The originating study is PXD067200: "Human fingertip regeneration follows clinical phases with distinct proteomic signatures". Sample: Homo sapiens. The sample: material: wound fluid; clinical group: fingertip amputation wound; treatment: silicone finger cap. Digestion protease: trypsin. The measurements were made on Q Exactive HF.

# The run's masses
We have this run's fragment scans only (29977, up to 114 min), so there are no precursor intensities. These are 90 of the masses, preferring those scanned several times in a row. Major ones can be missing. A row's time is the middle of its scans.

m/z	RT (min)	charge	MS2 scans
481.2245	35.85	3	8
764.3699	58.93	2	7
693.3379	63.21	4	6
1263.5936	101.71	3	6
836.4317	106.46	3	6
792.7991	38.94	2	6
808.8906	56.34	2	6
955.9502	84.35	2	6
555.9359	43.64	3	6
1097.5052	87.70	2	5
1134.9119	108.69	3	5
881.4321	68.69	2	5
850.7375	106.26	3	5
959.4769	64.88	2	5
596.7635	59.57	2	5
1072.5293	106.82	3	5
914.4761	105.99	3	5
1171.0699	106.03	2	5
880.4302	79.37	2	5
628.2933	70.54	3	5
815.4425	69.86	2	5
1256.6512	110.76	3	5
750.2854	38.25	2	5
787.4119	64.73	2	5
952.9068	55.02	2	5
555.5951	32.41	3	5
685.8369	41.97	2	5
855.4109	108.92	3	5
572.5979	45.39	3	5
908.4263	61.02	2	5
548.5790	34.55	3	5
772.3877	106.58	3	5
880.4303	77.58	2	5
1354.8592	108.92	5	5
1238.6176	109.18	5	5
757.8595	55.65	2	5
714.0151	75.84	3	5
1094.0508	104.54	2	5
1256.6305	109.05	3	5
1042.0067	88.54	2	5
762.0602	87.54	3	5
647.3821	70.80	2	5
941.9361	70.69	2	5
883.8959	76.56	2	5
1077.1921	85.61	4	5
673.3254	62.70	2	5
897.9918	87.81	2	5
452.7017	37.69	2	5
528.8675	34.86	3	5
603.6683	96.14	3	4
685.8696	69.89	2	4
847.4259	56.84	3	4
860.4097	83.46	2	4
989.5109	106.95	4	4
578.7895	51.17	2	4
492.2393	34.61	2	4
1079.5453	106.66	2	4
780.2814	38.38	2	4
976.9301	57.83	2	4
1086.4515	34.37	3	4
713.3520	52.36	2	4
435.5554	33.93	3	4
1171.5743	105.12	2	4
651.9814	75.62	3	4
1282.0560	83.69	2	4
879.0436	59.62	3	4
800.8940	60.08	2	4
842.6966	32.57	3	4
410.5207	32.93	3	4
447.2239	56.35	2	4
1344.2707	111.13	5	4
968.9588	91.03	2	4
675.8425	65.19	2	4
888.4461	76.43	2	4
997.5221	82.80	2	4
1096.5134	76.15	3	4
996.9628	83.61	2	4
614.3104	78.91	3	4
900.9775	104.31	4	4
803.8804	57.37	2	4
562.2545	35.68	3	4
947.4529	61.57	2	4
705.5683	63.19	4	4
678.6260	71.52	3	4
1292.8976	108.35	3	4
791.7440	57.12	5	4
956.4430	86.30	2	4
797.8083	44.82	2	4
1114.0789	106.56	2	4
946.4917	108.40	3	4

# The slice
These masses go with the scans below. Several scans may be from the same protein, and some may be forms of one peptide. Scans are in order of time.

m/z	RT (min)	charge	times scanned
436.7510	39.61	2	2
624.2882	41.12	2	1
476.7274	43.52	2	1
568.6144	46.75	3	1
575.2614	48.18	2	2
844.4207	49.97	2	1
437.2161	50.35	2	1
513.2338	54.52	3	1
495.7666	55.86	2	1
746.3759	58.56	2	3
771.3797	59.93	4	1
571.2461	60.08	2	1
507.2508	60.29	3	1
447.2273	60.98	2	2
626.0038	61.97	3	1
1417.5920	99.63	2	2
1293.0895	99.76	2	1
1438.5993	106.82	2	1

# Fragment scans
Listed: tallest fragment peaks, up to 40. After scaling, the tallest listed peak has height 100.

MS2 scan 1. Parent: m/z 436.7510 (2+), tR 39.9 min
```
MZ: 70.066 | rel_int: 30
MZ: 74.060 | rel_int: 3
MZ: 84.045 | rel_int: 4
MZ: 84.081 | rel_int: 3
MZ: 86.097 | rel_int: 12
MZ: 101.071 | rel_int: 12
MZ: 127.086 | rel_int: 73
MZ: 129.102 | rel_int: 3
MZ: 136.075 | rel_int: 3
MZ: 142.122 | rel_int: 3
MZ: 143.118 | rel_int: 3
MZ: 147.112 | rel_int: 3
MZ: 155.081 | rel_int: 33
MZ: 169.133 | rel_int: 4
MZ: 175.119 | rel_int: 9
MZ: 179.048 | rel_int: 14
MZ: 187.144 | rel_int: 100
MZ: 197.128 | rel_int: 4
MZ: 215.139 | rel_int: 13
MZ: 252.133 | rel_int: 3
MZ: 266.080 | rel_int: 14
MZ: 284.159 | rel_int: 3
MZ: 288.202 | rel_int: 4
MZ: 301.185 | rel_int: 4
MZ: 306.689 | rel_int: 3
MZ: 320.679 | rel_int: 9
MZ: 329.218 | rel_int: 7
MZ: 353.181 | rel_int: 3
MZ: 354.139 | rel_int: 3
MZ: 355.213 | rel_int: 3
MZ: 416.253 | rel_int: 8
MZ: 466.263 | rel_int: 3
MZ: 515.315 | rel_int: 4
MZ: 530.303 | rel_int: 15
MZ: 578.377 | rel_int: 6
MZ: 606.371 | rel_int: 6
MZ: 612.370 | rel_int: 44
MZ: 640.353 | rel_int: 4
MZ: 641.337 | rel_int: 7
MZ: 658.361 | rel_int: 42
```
Candidates:
1. TIQNQLR (prob. 0.90)
Labelled peaks:
  187.144 a2
  658.361 y5
  530.303 y4
  215.139 b2
  86.097 imm(L/I)
  101.071 imm(Q)
  175.119 y1
  641.337 y5-NH3
  84.045 imm(Q-NH3)
  197.128 b2-H2O
  288.202 y2
  74.060 a1

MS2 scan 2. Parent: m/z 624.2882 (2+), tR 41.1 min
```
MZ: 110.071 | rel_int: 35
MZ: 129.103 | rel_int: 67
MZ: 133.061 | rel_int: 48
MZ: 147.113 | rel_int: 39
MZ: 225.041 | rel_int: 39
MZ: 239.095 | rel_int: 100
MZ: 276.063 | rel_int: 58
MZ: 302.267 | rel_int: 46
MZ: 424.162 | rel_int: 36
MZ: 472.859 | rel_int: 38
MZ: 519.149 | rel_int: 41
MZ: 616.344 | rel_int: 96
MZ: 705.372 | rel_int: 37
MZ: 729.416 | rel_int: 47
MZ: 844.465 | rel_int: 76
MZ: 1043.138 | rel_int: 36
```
Candidates:
1. DC(+57.02)QDIANK(+27.99)GAK (prob. 0.65)
Labelled peaks:
  616.344 y6
  844.465 y8
  129.103 y1-H2O
  276.063 b2
  729.416 y7
  519.149 b4
  147.113 y1

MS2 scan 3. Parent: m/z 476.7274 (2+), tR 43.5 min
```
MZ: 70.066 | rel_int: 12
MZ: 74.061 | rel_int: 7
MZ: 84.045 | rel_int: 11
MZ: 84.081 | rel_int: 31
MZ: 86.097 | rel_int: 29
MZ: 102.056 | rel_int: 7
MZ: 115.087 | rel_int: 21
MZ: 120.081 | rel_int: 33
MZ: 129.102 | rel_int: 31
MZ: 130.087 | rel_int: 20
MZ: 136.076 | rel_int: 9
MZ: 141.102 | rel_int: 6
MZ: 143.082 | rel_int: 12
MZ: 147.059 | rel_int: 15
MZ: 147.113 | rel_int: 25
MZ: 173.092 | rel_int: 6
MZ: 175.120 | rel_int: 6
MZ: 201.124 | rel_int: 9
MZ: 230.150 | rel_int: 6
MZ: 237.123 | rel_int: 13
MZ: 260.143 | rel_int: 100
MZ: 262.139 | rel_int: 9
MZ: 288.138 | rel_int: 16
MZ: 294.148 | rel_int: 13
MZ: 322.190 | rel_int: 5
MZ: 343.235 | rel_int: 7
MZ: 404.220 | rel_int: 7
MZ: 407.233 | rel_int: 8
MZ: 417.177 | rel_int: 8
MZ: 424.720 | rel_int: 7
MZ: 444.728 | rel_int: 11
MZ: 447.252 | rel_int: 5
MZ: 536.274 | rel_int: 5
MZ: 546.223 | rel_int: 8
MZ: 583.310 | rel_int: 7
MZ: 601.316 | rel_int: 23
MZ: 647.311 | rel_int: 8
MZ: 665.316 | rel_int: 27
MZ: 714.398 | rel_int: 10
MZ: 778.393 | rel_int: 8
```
Candidates:
1. (+43.01)-MLEEIM(+15.99)K (prob. 0.85)
Labelled peaks:
  260.143 a2
  84.081 imm(K-NH3)
  129.102 y1-H2O
  86.097 imm(L/I)
  665.316 y5
  147.113 y1
  601.316 y5-CH4SO
  130.087 y1-NH3
  288.138 b2
  147.059 a1
  294.148 y2
  444.728 prec-CH4SO²⁺
  84.045 imm(E-H2O)
  714.398 y6-CH4SO
  778.393 y6
  417.177 b3
  407.233 y3
  546.223 b4
  647.311 y5-H2O
  102.056 imm(E)
  343.235 y3-CH4SO
  230.150 y2-CH4SO
  536.274 y4

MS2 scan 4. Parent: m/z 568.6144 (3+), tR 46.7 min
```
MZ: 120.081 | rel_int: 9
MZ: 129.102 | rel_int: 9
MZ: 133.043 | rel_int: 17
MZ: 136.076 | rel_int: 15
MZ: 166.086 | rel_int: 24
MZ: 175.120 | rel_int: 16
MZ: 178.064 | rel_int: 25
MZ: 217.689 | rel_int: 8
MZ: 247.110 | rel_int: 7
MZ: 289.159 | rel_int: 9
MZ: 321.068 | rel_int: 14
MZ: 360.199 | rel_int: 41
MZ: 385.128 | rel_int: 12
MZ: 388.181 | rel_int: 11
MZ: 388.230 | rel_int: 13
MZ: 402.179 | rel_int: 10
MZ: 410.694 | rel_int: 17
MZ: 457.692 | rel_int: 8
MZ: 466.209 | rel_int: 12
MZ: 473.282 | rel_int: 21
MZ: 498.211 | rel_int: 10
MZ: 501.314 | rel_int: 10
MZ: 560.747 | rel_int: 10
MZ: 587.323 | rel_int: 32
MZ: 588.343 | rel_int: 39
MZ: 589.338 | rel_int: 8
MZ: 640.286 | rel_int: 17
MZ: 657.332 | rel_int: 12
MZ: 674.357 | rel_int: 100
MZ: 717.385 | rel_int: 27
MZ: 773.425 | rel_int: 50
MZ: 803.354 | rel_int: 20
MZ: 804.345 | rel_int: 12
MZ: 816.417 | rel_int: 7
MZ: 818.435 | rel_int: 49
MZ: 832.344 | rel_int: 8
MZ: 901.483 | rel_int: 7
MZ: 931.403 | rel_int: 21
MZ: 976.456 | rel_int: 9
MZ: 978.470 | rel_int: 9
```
Candidates:
1. VM(+15.99)QHQYQVSNLGQR (prob. 0.99)
Labelled peaks:
  674.357 y6
  773.425 y7
  360.199 y3
  587.323 y5
  473.282 y4
  931.403 b7
  803.354 b6
  640.286 b5
  175.120 y1
  136.076 imm(Y)
  657.332 y6-NH3
  466.209 b7²⁺
  402.179 b6²⁺
  457.692 b7-NH3²⁺
  901.483 y8
  247.110 b2

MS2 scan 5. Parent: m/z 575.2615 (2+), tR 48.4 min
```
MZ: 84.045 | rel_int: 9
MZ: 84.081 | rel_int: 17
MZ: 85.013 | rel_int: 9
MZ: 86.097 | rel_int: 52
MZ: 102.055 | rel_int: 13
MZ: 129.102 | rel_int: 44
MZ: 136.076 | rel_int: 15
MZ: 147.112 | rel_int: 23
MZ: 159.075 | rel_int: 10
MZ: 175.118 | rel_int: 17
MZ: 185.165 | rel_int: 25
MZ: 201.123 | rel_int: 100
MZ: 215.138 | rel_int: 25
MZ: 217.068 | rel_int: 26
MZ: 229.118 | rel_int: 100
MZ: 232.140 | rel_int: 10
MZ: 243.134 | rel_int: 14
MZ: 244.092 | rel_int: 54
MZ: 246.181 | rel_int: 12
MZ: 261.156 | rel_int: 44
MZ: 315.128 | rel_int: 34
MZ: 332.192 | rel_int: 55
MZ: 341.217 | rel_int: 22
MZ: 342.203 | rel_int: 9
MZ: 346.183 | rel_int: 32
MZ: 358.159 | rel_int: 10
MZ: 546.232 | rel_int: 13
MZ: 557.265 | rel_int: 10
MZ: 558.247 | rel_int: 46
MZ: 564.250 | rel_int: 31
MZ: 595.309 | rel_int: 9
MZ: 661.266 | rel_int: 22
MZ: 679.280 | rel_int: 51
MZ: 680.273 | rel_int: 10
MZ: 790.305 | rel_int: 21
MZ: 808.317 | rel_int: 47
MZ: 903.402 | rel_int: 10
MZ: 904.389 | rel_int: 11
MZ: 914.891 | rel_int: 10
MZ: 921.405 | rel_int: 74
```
Candidates:
1. VELEDW(+31.99)NGR (prob. 0.90)
Labelled peaks:
  229.118 b2
  201.123 a2
  921.405 y7
  86.097 imm(L/I)
  679.280 y5
  808.317 y6
  346.183 y3
  564.250 y4
  215.138 int. EL-CO
  661.266 y5-H2O
  790.305 y6-H2O
  175.118 y1
  243.134 int. EL
  102.055 imm(E)
  904.389 y7-NH3
  358.159 int. LED
  232.140 y2
  903.402 y7-H2O
  84.045 imm(E-H2O)
  342.203 b3

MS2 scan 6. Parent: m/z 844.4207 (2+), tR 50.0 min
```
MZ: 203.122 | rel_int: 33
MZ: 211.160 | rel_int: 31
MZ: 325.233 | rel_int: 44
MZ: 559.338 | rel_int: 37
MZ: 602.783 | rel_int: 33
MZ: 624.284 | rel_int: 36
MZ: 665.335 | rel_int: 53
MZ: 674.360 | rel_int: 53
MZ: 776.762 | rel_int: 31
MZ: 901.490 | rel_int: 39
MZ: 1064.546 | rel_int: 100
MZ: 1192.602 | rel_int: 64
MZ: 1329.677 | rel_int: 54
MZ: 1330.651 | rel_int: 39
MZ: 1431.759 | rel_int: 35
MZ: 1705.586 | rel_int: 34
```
Relative to scan 4, this peptide measures about 15.99 Da lighter. Shared peaks include scan 4's y6 and y8. Shifted by that mass: scan 4's b5 to 624.284.
Candidates:
1. VMQHQYQVSNLGQR (prob. 0.90)
Labelled peaks:
  1064.546 y9
  1192.602 y10
  1329.677 y11
  665.335 y11²⁺
  674.360 y6
  901.490 y8
  624.284 b5
  203.122 a2

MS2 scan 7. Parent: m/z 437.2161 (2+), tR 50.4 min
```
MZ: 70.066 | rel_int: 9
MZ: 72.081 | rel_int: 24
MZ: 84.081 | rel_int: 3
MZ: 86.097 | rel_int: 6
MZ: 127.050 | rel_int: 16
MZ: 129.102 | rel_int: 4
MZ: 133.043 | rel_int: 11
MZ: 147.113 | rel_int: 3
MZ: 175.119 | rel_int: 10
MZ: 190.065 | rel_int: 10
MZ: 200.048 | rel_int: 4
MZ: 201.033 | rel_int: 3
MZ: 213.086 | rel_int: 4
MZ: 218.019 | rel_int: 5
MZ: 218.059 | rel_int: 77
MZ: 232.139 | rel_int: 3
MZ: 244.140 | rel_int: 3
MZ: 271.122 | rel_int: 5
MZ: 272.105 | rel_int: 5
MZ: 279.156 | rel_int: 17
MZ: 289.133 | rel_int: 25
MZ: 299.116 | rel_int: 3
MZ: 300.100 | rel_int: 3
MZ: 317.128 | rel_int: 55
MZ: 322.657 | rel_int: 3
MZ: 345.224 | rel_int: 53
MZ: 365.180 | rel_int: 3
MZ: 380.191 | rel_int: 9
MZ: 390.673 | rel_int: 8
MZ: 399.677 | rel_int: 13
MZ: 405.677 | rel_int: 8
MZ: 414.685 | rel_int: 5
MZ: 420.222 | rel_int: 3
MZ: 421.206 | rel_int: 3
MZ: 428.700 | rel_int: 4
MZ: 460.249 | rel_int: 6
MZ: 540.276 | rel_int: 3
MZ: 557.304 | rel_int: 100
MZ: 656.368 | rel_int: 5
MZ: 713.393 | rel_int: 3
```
Candidates:
1. C(+57.02)GVPDLGR (prob. 0.99)
Labelled peaks:
  557.304 y5
  218.059 b2
  317.128 b3
  345.224 y3
  289.133 a3
  72.081 imm(V)
  279.156 y5²⁺
  133.043 a1
  190.065 a2
  175.119 y1
  70.066 imm(P)
  460.249 y4
  86.097 imm(L/I)
  656.368 y6
  213.086 int. PD
  200.048 b2-H2O
  428.700 prec-NH3²⁺
  540.276 y5-NH3
  713.393 y7
  299.116 b3-H2O
  232.139 y2

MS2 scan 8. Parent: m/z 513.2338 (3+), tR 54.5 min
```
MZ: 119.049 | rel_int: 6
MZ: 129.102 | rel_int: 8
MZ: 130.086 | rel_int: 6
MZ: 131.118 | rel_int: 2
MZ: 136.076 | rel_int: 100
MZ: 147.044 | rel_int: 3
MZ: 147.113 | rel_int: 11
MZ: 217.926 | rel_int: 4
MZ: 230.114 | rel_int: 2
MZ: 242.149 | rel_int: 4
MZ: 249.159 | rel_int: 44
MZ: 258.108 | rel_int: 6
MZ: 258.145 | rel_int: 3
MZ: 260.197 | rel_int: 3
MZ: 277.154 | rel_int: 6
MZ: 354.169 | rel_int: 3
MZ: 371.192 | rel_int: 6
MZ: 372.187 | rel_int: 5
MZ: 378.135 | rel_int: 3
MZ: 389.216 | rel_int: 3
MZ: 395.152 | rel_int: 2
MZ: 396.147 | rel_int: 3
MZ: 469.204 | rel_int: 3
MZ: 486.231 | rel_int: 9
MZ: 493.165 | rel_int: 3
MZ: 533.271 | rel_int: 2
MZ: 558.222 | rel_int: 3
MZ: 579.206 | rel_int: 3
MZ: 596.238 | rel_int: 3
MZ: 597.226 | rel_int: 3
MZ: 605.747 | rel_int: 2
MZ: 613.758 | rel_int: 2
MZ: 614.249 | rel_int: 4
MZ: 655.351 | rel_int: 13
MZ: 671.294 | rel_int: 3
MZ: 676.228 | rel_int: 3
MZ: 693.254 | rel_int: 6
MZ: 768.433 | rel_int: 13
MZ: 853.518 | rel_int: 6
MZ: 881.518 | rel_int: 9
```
Candidates:
1. YLQEIYNSNNQK with an aluminium ion in place of three protons (+23.958 Da) (unlocalised) (prob. 0.40)
Labelled peaks:
  136.076 imm(Y)
  249.159 a2
  147.113 y1
  486.231 y4-NH3
  129.102 y1-H2O
  130.086 y1-NH3
  277.154 b2
  372.187 y3-NH3
  242.149 int. LQ
  258.145 y2-NH3
  558.222 b4
  671.294 b5
  389.216 y3
  395.152 int. LQE(+23.96)

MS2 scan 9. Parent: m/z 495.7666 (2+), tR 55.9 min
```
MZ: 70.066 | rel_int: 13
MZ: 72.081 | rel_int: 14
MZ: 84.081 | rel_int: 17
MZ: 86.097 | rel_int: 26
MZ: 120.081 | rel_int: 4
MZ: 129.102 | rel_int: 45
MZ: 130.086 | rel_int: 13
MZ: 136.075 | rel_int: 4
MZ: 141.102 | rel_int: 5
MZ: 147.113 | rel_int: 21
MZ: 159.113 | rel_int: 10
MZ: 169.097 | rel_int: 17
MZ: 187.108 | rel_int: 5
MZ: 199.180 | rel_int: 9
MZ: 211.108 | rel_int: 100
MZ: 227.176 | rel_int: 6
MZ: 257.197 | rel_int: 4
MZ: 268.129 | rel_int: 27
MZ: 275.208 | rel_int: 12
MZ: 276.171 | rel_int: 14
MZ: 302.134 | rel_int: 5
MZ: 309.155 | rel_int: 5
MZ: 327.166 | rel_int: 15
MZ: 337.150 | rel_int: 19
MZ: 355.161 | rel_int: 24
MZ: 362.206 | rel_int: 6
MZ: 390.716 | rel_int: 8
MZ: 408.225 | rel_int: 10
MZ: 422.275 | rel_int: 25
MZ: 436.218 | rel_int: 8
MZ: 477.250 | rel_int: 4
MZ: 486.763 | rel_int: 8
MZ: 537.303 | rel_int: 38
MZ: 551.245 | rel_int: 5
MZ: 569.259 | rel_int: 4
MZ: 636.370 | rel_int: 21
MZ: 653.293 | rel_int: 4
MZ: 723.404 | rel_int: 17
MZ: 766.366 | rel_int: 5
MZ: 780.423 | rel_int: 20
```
Candidates:
1. LD(-18.01)GSVDFKK (prob. 0.85)
Labelled peaks:
  211.108 b2
  129.102 y1-H2O
  537.303 y4
  268.129 b3
  86.097 imm(L/I)
  422.275 y3
  355.161 b4
  636.370 y5
  147.113 y1
  780.423 y7
  337.150 b4-H2O
  84.081 imm(K-NH3)
  723.404 y6
  169.097 int. SV-H2O
  327.166 a4
  276.171 int. FK
  72.081 imm(V)
  130.086 y1-NH3
  275.208 y2
  159.113 int. SV-CO
  390.716 y7²⁺
  486.763 prec-H2O²⁺
  436.218 b5-H2O
  362.206 y6²⁺
  187.108 int. SV
  302.134 int. SVD
  551.245 b6-H2O
  120.081 imm(F)
  257.197 y2-H2O
  569.259 b6

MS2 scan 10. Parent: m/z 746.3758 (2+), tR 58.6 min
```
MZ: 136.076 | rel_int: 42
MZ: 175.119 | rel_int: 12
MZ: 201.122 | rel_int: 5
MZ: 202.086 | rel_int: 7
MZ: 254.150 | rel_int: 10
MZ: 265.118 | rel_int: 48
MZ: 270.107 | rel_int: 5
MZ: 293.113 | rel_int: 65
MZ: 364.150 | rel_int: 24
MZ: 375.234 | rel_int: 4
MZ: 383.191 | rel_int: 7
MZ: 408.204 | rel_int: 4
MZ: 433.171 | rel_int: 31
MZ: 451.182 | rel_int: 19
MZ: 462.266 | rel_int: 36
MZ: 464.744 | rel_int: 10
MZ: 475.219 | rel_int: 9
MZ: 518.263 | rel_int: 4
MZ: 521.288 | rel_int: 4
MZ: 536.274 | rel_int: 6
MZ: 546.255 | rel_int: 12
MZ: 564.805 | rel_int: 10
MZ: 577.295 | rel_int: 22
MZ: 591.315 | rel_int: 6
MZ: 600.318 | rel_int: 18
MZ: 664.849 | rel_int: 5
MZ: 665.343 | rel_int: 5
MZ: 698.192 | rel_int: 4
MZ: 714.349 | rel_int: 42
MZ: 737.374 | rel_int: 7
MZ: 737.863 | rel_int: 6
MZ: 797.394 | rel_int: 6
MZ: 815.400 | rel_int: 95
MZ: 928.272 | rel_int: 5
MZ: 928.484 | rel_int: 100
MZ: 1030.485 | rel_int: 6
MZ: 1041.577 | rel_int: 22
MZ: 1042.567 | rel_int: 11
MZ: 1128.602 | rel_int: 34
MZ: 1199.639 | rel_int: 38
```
Candidates:
1. YEASILTHDSSIR (prob. 0.99)
Labelled peaks:
  928.484 y8
  815.400 y7
  293.113 b2
  265.118 a2
  136.076 imm(Y)
  714.349 y6
  1199.639 y11
  462.266 y4
  1128.602 y10
  433.171 b4-H2O
  364.150 b3
  577.295 y5
  1041.577 y9
  451.182 b4
  600.318 y11²⁺
  175.119 y1
  546.255 b5-H2O
  564.805 y10²⁺
  464.744 y8²⁺
  737.374 prec-H2O²⁺
  737.863 prec-NH3²⁺
  591.315 y11-H2O²⁺
  1030.485 b9
  797.394 y7-H2O
  664.849 y12²⁺
  201.122 int. SI
  521.288 y9²⁺
  408.204 y7²⁺
  375.234 y3

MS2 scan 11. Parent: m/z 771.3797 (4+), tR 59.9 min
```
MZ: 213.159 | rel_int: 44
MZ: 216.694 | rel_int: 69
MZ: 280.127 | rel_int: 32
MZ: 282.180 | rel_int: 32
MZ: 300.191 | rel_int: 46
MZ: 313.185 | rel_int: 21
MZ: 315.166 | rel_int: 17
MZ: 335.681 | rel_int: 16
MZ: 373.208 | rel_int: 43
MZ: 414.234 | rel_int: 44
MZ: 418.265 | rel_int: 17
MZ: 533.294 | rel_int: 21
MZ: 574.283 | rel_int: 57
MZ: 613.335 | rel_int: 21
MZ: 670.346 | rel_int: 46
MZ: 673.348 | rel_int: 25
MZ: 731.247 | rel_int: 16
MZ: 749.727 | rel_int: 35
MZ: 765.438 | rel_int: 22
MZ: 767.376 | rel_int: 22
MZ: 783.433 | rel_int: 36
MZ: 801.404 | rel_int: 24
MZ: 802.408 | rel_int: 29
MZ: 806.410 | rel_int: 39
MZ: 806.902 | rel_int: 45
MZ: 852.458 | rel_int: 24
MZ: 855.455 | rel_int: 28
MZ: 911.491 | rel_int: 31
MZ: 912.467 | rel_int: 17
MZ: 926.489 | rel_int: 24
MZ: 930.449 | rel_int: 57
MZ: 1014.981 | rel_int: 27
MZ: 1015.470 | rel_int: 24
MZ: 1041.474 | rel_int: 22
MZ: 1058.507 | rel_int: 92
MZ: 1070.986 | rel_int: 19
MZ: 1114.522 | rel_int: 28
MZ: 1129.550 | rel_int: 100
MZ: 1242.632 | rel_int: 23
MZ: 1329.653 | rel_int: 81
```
Candidates:
1. EK(+57.02)VAQLEAQC(+57.02)QEPC(+57.02)KDTVQIHDITGK (prob. 0.30)
2. E(+57.02)KVAQLEAQC(+57.02)QEPC(+57.02)KDTVQIHDITGK (prob. 0.05)
These differ only in where the modification sits.
Labelled peaks, assuming the first:
  670.346 y6
  414.234 b3
  806.410 y14²⁺
  783.433 y7
  911.491 y8
  1114.522 y19²⁺
  855.455 b7
  1014.981 y17²⁺
  926.489 b8
  533.294 y5
  613.335 b5
  313.185 int. AQL
  315.166 b2
  418.265 y4
  335.681 y6²⁺

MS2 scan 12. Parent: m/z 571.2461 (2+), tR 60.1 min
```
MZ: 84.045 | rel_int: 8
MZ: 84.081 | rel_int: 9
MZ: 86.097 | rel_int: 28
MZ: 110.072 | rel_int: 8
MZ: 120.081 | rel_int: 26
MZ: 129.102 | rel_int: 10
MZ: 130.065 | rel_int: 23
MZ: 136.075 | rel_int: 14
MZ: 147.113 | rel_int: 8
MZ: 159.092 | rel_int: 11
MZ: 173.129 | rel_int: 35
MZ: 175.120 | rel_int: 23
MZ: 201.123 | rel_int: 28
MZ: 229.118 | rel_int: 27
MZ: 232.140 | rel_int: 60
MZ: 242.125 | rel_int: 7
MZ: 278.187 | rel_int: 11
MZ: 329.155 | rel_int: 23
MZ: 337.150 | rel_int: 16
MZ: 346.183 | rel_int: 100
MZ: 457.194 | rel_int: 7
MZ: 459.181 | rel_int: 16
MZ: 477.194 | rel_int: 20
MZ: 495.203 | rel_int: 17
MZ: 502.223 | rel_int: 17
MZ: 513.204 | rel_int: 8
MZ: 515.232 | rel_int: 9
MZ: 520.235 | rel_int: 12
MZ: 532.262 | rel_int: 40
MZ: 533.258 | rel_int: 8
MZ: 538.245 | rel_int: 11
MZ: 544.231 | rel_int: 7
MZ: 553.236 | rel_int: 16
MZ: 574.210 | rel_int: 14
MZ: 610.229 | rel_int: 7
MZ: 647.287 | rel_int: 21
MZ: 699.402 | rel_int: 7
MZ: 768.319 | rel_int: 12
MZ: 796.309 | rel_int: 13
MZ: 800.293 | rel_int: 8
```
Relative to scan 5, this peptide measures about 8.03 Da lighter. The peaks in common include that scan's b2, y1, y2 and y3. Shifted by that mass: that scan's y6 to 800.293.
Candidates:
1. VELEDWNGR with an aluminium ion in place of three protons (+23.958 Da) (unlocalised) (prob. 0.90)
Labelled peaks:
  346.183 y3
  232.140 y2
  532.262 y4
  201.123 a2
  86.097 imm(L/I)
  229.118 b2
  329.155 y3-NH3
  175.120 y1
  647.287 y5
  477.194 b4-H2O
  495.203 b4
  796.309 b6
  768.319 a6
  159.092 imm(W)
  515.232 y4-NH3
  84.045 imm(E-H2O)
  800.293 y6
  513.204 y8-NH3²⁺
  610.229 b5
  457.194 y7²⁺

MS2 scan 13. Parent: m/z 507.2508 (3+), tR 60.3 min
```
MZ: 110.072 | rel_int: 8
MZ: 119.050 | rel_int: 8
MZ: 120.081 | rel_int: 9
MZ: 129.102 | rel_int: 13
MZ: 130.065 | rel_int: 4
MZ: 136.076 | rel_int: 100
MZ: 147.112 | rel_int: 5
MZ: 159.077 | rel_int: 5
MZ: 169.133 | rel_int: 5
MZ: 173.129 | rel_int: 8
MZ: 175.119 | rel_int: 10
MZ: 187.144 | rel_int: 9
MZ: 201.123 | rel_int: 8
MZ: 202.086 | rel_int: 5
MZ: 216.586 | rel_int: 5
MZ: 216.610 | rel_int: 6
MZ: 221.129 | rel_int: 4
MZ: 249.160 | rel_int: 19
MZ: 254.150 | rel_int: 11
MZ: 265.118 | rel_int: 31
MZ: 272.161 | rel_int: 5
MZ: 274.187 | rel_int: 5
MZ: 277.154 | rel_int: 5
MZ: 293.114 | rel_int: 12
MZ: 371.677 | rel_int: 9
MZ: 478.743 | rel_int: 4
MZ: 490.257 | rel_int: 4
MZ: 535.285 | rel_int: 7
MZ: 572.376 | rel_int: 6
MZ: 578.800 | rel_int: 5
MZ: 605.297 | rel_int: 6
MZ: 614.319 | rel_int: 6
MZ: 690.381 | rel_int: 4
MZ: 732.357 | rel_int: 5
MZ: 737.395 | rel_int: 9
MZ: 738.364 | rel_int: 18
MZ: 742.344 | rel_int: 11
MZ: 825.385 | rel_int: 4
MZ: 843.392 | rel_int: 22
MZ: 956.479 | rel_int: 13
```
Candidates:
1. YEASILTHDS(+27.99)SIR (prob. 0.45)
2. YEASILTHDSS(+27.99)IR (prob. 0.45)
These differ only in where the modification sits.
Labelled peaks, assuming the first:
  136.076 imm(Y)
  265.118 a2
  843.392 y7
  956.479 y8
  293.114 b2
  742.344 y6
  254.150 int. ASI-H2O
  175.119 y1
  371.677 y6²⁺
  201.123 int. SI
  173.129 int. SI-CO
  110.072 imm(H)
  535.285 y9²⁺
  605.297 y5
  614.319 y11²⁺
  272.161 int. ASI
  578.800 y10²⁺
  159.077 int. AS
  490.257 y4
  825.385 y7-H2O
  478.743 y8²⁺

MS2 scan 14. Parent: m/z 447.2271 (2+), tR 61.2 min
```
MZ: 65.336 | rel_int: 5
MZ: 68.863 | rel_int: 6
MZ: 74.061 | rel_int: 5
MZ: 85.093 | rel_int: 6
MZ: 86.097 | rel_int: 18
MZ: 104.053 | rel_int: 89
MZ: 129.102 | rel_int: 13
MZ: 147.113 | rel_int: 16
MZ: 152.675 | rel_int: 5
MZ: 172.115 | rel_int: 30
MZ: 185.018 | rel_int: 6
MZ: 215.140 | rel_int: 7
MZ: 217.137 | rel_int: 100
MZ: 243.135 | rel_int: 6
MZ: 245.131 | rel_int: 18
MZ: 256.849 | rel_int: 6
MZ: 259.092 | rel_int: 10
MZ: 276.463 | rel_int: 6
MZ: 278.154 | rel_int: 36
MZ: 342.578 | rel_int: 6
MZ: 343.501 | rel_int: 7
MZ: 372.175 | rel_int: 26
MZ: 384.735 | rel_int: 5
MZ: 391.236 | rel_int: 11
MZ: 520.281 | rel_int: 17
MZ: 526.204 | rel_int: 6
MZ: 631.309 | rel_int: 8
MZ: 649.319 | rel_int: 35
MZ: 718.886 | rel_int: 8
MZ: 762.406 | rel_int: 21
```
Candidates:
1. MLEEIMK (prob. 0.99)
Labelled peaks:
  217.137 a2
  104.053 imm(M)
  278.154 y2
  649.319 y5
  372.175 int. LEE
  762.406 y6
  86.097 imm(L/I)
  245.131 b2
  520.281 y4
  147.113 y1
  129.102 y1-H2O
  391.236 y3
  259.092 int. EE
  631.309 y5-H2O
  215.140 int. LE-CO
  243.135 int. LE

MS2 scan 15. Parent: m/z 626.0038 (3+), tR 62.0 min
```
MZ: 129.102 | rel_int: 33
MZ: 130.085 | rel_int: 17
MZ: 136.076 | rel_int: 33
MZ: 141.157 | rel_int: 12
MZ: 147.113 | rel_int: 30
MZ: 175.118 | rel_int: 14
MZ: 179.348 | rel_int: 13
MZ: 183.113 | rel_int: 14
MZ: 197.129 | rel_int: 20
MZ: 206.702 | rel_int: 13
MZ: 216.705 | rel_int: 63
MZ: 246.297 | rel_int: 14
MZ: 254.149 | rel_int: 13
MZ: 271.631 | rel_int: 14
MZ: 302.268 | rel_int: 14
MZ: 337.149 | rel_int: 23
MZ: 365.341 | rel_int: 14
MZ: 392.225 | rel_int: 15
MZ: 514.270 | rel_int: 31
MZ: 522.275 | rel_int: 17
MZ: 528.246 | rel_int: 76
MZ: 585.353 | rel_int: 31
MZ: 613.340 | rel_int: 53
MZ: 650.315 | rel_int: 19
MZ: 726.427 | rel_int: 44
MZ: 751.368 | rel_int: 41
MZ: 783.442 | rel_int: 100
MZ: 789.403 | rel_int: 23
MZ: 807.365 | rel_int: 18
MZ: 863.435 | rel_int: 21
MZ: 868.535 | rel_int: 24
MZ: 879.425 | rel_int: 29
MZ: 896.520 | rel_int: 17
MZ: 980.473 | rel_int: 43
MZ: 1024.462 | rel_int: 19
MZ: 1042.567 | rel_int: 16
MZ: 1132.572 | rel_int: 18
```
Candidates:
1. RQTQVLGLTQTC(+57.02)ETLK (prob. 0.99)
Labelled peaks:
  783.442 b7
  613.340 b5
  726.427 b6
  980.473 y8
  751.368 y6
  129.102 y1-H2O
  514.270 b4
  147.113 y1
  879.425 y7
  868.535 a8
  650.315 y5
  1132.572 y10-H2O
  130.085 y1-NH3
  896.520 b8
  392.225 b7²⁺

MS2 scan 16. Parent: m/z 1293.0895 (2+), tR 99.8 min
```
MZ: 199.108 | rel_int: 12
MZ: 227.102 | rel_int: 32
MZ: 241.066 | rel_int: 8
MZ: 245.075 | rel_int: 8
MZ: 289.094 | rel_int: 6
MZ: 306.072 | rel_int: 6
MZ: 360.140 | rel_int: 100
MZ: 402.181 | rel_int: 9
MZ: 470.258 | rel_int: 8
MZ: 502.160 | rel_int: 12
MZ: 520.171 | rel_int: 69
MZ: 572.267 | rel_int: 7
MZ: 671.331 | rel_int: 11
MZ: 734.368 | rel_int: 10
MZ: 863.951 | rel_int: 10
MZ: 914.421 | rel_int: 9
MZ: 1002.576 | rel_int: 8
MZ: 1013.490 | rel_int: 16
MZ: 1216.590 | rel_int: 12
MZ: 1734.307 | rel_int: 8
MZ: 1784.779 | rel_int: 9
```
Candidates:
1. SELNQVDQVGYVTYDILQC(+57.02)PED (prob. 0.90)
Labelled peaks:
  360.140 y3
  520.171 y4
  227.102 int. PE
  1013.490 b9
  502.160 y4-H2O
  199.108 int. PE-CO
  671.331 b6
  914.421 b8
  402.181 int. LQC(+57.02)
  245.075 y2-H2O
  470.258 int. DILQ
  572.267 b5
  289.094 int. QC(+57.02)

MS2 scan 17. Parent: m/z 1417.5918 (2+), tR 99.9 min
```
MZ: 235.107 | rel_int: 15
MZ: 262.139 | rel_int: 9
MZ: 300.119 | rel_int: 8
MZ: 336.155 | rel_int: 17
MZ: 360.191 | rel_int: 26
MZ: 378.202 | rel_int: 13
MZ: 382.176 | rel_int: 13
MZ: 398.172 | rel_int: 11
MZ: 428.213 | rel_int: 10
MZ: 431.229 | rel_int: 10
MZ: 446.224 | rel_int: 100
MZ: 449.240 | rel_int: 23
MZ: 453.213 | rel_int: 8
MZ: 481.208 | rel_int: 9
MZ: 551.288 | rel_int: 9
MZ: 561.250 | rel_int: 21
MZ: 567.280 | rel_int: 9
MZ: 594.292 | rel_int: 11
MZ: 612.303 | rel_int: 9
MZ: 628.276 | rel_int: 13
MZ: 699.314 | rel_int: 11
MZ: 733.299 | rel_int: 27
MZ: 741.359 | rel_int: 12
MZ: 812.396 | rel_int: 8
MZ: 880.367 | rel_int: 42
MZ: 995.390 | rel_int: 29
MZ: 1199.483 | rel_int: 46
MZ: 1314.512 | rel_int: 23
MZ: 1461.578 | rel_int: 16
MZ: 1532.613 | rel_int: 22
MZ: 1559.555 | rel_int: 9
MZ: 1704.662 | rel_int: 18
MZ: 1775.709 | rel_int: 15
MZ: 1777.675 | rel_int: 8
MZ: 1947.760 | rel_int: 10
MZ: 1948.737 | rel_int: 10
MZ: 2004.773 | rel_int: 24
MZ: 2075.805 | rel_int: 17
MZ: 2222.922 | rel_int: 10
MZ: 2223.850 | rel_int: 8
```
Candidates:
1. LTYAYFAGGDAGDAFDGFDFGDDPSDK (prob. 0.99)
Labelled peaks:
  446.224 y4
  1199.483 y11
  880.367 y8
  995.390 y9
  733.299 y7
  360.191 b3-H2O
  2004.773 y20
  449.240 b4
  1314.512 y12
  1532.613 y14
  561.250 y5
  1704.662 y16
  336.155 int. TYA
  2075.805 y21
  1461.578 y13
  1775.709 y17
  235.107 int. YA
  378.202 b3
  382.176 int. AYF
  741.359 b6-H2O
  398.172 int. YAY
  594.292 b5-H2O
  431.229 b4-H2O
  1947.760 y19
  428.213 y4-H2O
  612.303 b5
  262.139 y2
  453.213 int. AYFA
  300.119 int. DPS
  812.396 b7-H2O

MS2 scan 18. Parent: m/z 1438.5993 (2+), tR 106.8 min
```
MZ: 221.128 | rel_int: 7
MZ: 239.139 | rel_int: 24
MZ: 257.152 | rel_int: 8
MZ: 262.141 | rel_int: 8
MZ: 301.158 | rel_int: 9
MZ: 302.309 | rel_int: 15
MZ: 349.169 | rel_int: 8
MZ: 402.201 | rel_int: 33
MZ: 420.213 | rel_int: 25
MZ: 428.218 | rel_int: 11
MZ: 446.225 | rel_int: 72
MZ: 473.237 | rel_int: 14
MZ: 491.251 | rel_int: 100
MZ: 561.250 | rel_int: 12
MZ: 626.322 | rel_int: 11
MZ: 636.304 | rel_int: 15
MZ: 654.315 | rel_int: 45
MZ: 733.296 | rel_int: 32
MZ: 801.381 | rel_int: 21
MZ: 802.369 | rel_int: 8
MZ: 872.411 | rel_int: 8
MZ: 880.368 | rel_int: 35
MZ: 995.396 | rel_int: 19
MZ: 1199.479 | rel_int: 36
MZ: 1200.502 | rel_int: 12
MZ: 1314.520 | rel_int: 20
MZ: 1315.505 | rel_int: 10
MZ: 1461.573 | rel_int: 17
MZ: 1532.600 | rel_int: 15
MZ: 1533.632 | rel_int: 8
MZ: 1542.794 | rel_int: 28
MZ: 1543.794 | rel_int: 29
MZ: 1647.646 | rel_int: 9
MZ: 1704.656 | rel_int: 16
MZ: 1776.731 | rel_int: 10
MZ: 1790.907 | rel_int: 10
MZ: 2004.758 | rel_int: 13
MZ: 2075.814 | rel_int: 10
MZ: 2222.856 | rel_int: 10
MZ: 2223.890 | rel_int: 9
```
Relative to scan 17, the neutral mass is about 42.02 Da heavier. Recurring here: that scan's y9, y11, y12, y13, y14, y16, y20 and y21. Shifted by that mass: scan 17's b3 to 420.213, b4 to 491.251, b5 to 654.315.
Candidates:
1. (+42.01)-LTYAYFAGGDAGDAFDGFDFGDDPSDK (prob. 0.90)
Labelled peaks:
  491.251 b4
  446.225 y4
  654.315 b5
  1199.479 y11
  880.368 y8
  402.201 b3-H2O
  733.296 y7
  420.213 b3
  239.139 b2-H2O
  801.381 b6
  1314.520 y12
  995.396 y9
  1461.573 y13
  1704.656 y16
  1532.600 y14
  636.304 b5-H2O
  473.237 b4-H2O
  2004.758 y20
  561.250 y5
  626.322 a5
  428.218 y4-H2O
  2075.814 y21
  2222.856 y22
  1647.646 y15
  349.169 y3
  257.152 b2
  262.141 y2
  872.411 b7

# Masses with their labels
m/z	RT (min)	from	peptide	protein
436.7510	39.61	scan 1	TIQNQLR	ITGAM
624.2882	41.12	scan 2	DC(+57.02)QDIANK(+27.99)GAK (uncertain)	FGG, if the peptide is right
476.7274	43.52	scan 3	(+43.01)-MLEEIM(+15.99)K	FGG
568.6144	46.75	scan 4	VM(+15.99)QHQYQVSNLGQR	ITGAM
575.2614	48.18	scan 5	VELEDW(+31.99)NGR	FGG
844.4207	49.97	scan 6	VMQHQYQVSNLGQR	ITGAM
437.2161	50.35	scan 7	C(+57.02)GVPDLGR	MMP9
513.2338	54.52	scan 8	YLQEIYNSNNQK + an aluminium ion in place of three protons (+23.958 Da) (site open) (only a guess)	FGG, if the peptide is right
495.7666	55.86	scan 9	LD(-18.01)GSVDFKK	FGG
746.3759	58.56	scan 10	YEASILTHDSSIR	FGG
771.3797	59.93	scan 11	EK(+57.02)VAQLEAQC(+57.02)QEPC(+57.02)KDTVQIHDITGK (only a guess)	FGG, if the peptide is right
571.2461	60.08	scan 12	VELEDWNGR, carrying an aluminium ion in place of three protons (+23.958 Da) at an undetermined site	FGG
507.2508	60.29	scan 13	YEASILTHDS(+27.99)SIR (site uncertain)	FGG
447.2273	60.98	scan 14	MLEEIMK	FGG
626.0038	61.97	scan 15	RQTQVLGLTQTC(+57.02)ETLK	ITGAM
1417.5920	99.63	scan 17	LTYAYFAGGDAGDAFDGFDFGDDPSDK	FGG
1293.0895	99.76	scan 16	SELNQVDQVGYVTYDILQC(+57.02)PED	MMP9
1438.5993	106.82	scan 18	(+42.01)-LTYAYFAGGDAGDAFDGFDFGDDPSDK	FGG

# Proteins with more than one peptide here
- Scans 1, 4, 6 and 15: 3 peptides of Integrin alpha-M (ITGAM, P11215). These scans cover residues 323-329, 700-715 and 950-963 of its 1152 residues.
- Scans 3, 5, 9, 10, 12, 13, 14, 17 and 18: 5 peptides of Fibrinogen gamma chain (FGG, P02679). These scans cover residues 115-134, 224-232, 274-282 and 302-328 of its 453 residues. Scans 2, 8 and 11 may belong here too.
- Scans 7 and 16: 2 peptides of Matrix metalloproteinase-9 (MMP9, P14780). These scans cover residues 99-106 and 686-707 of its 707 residues.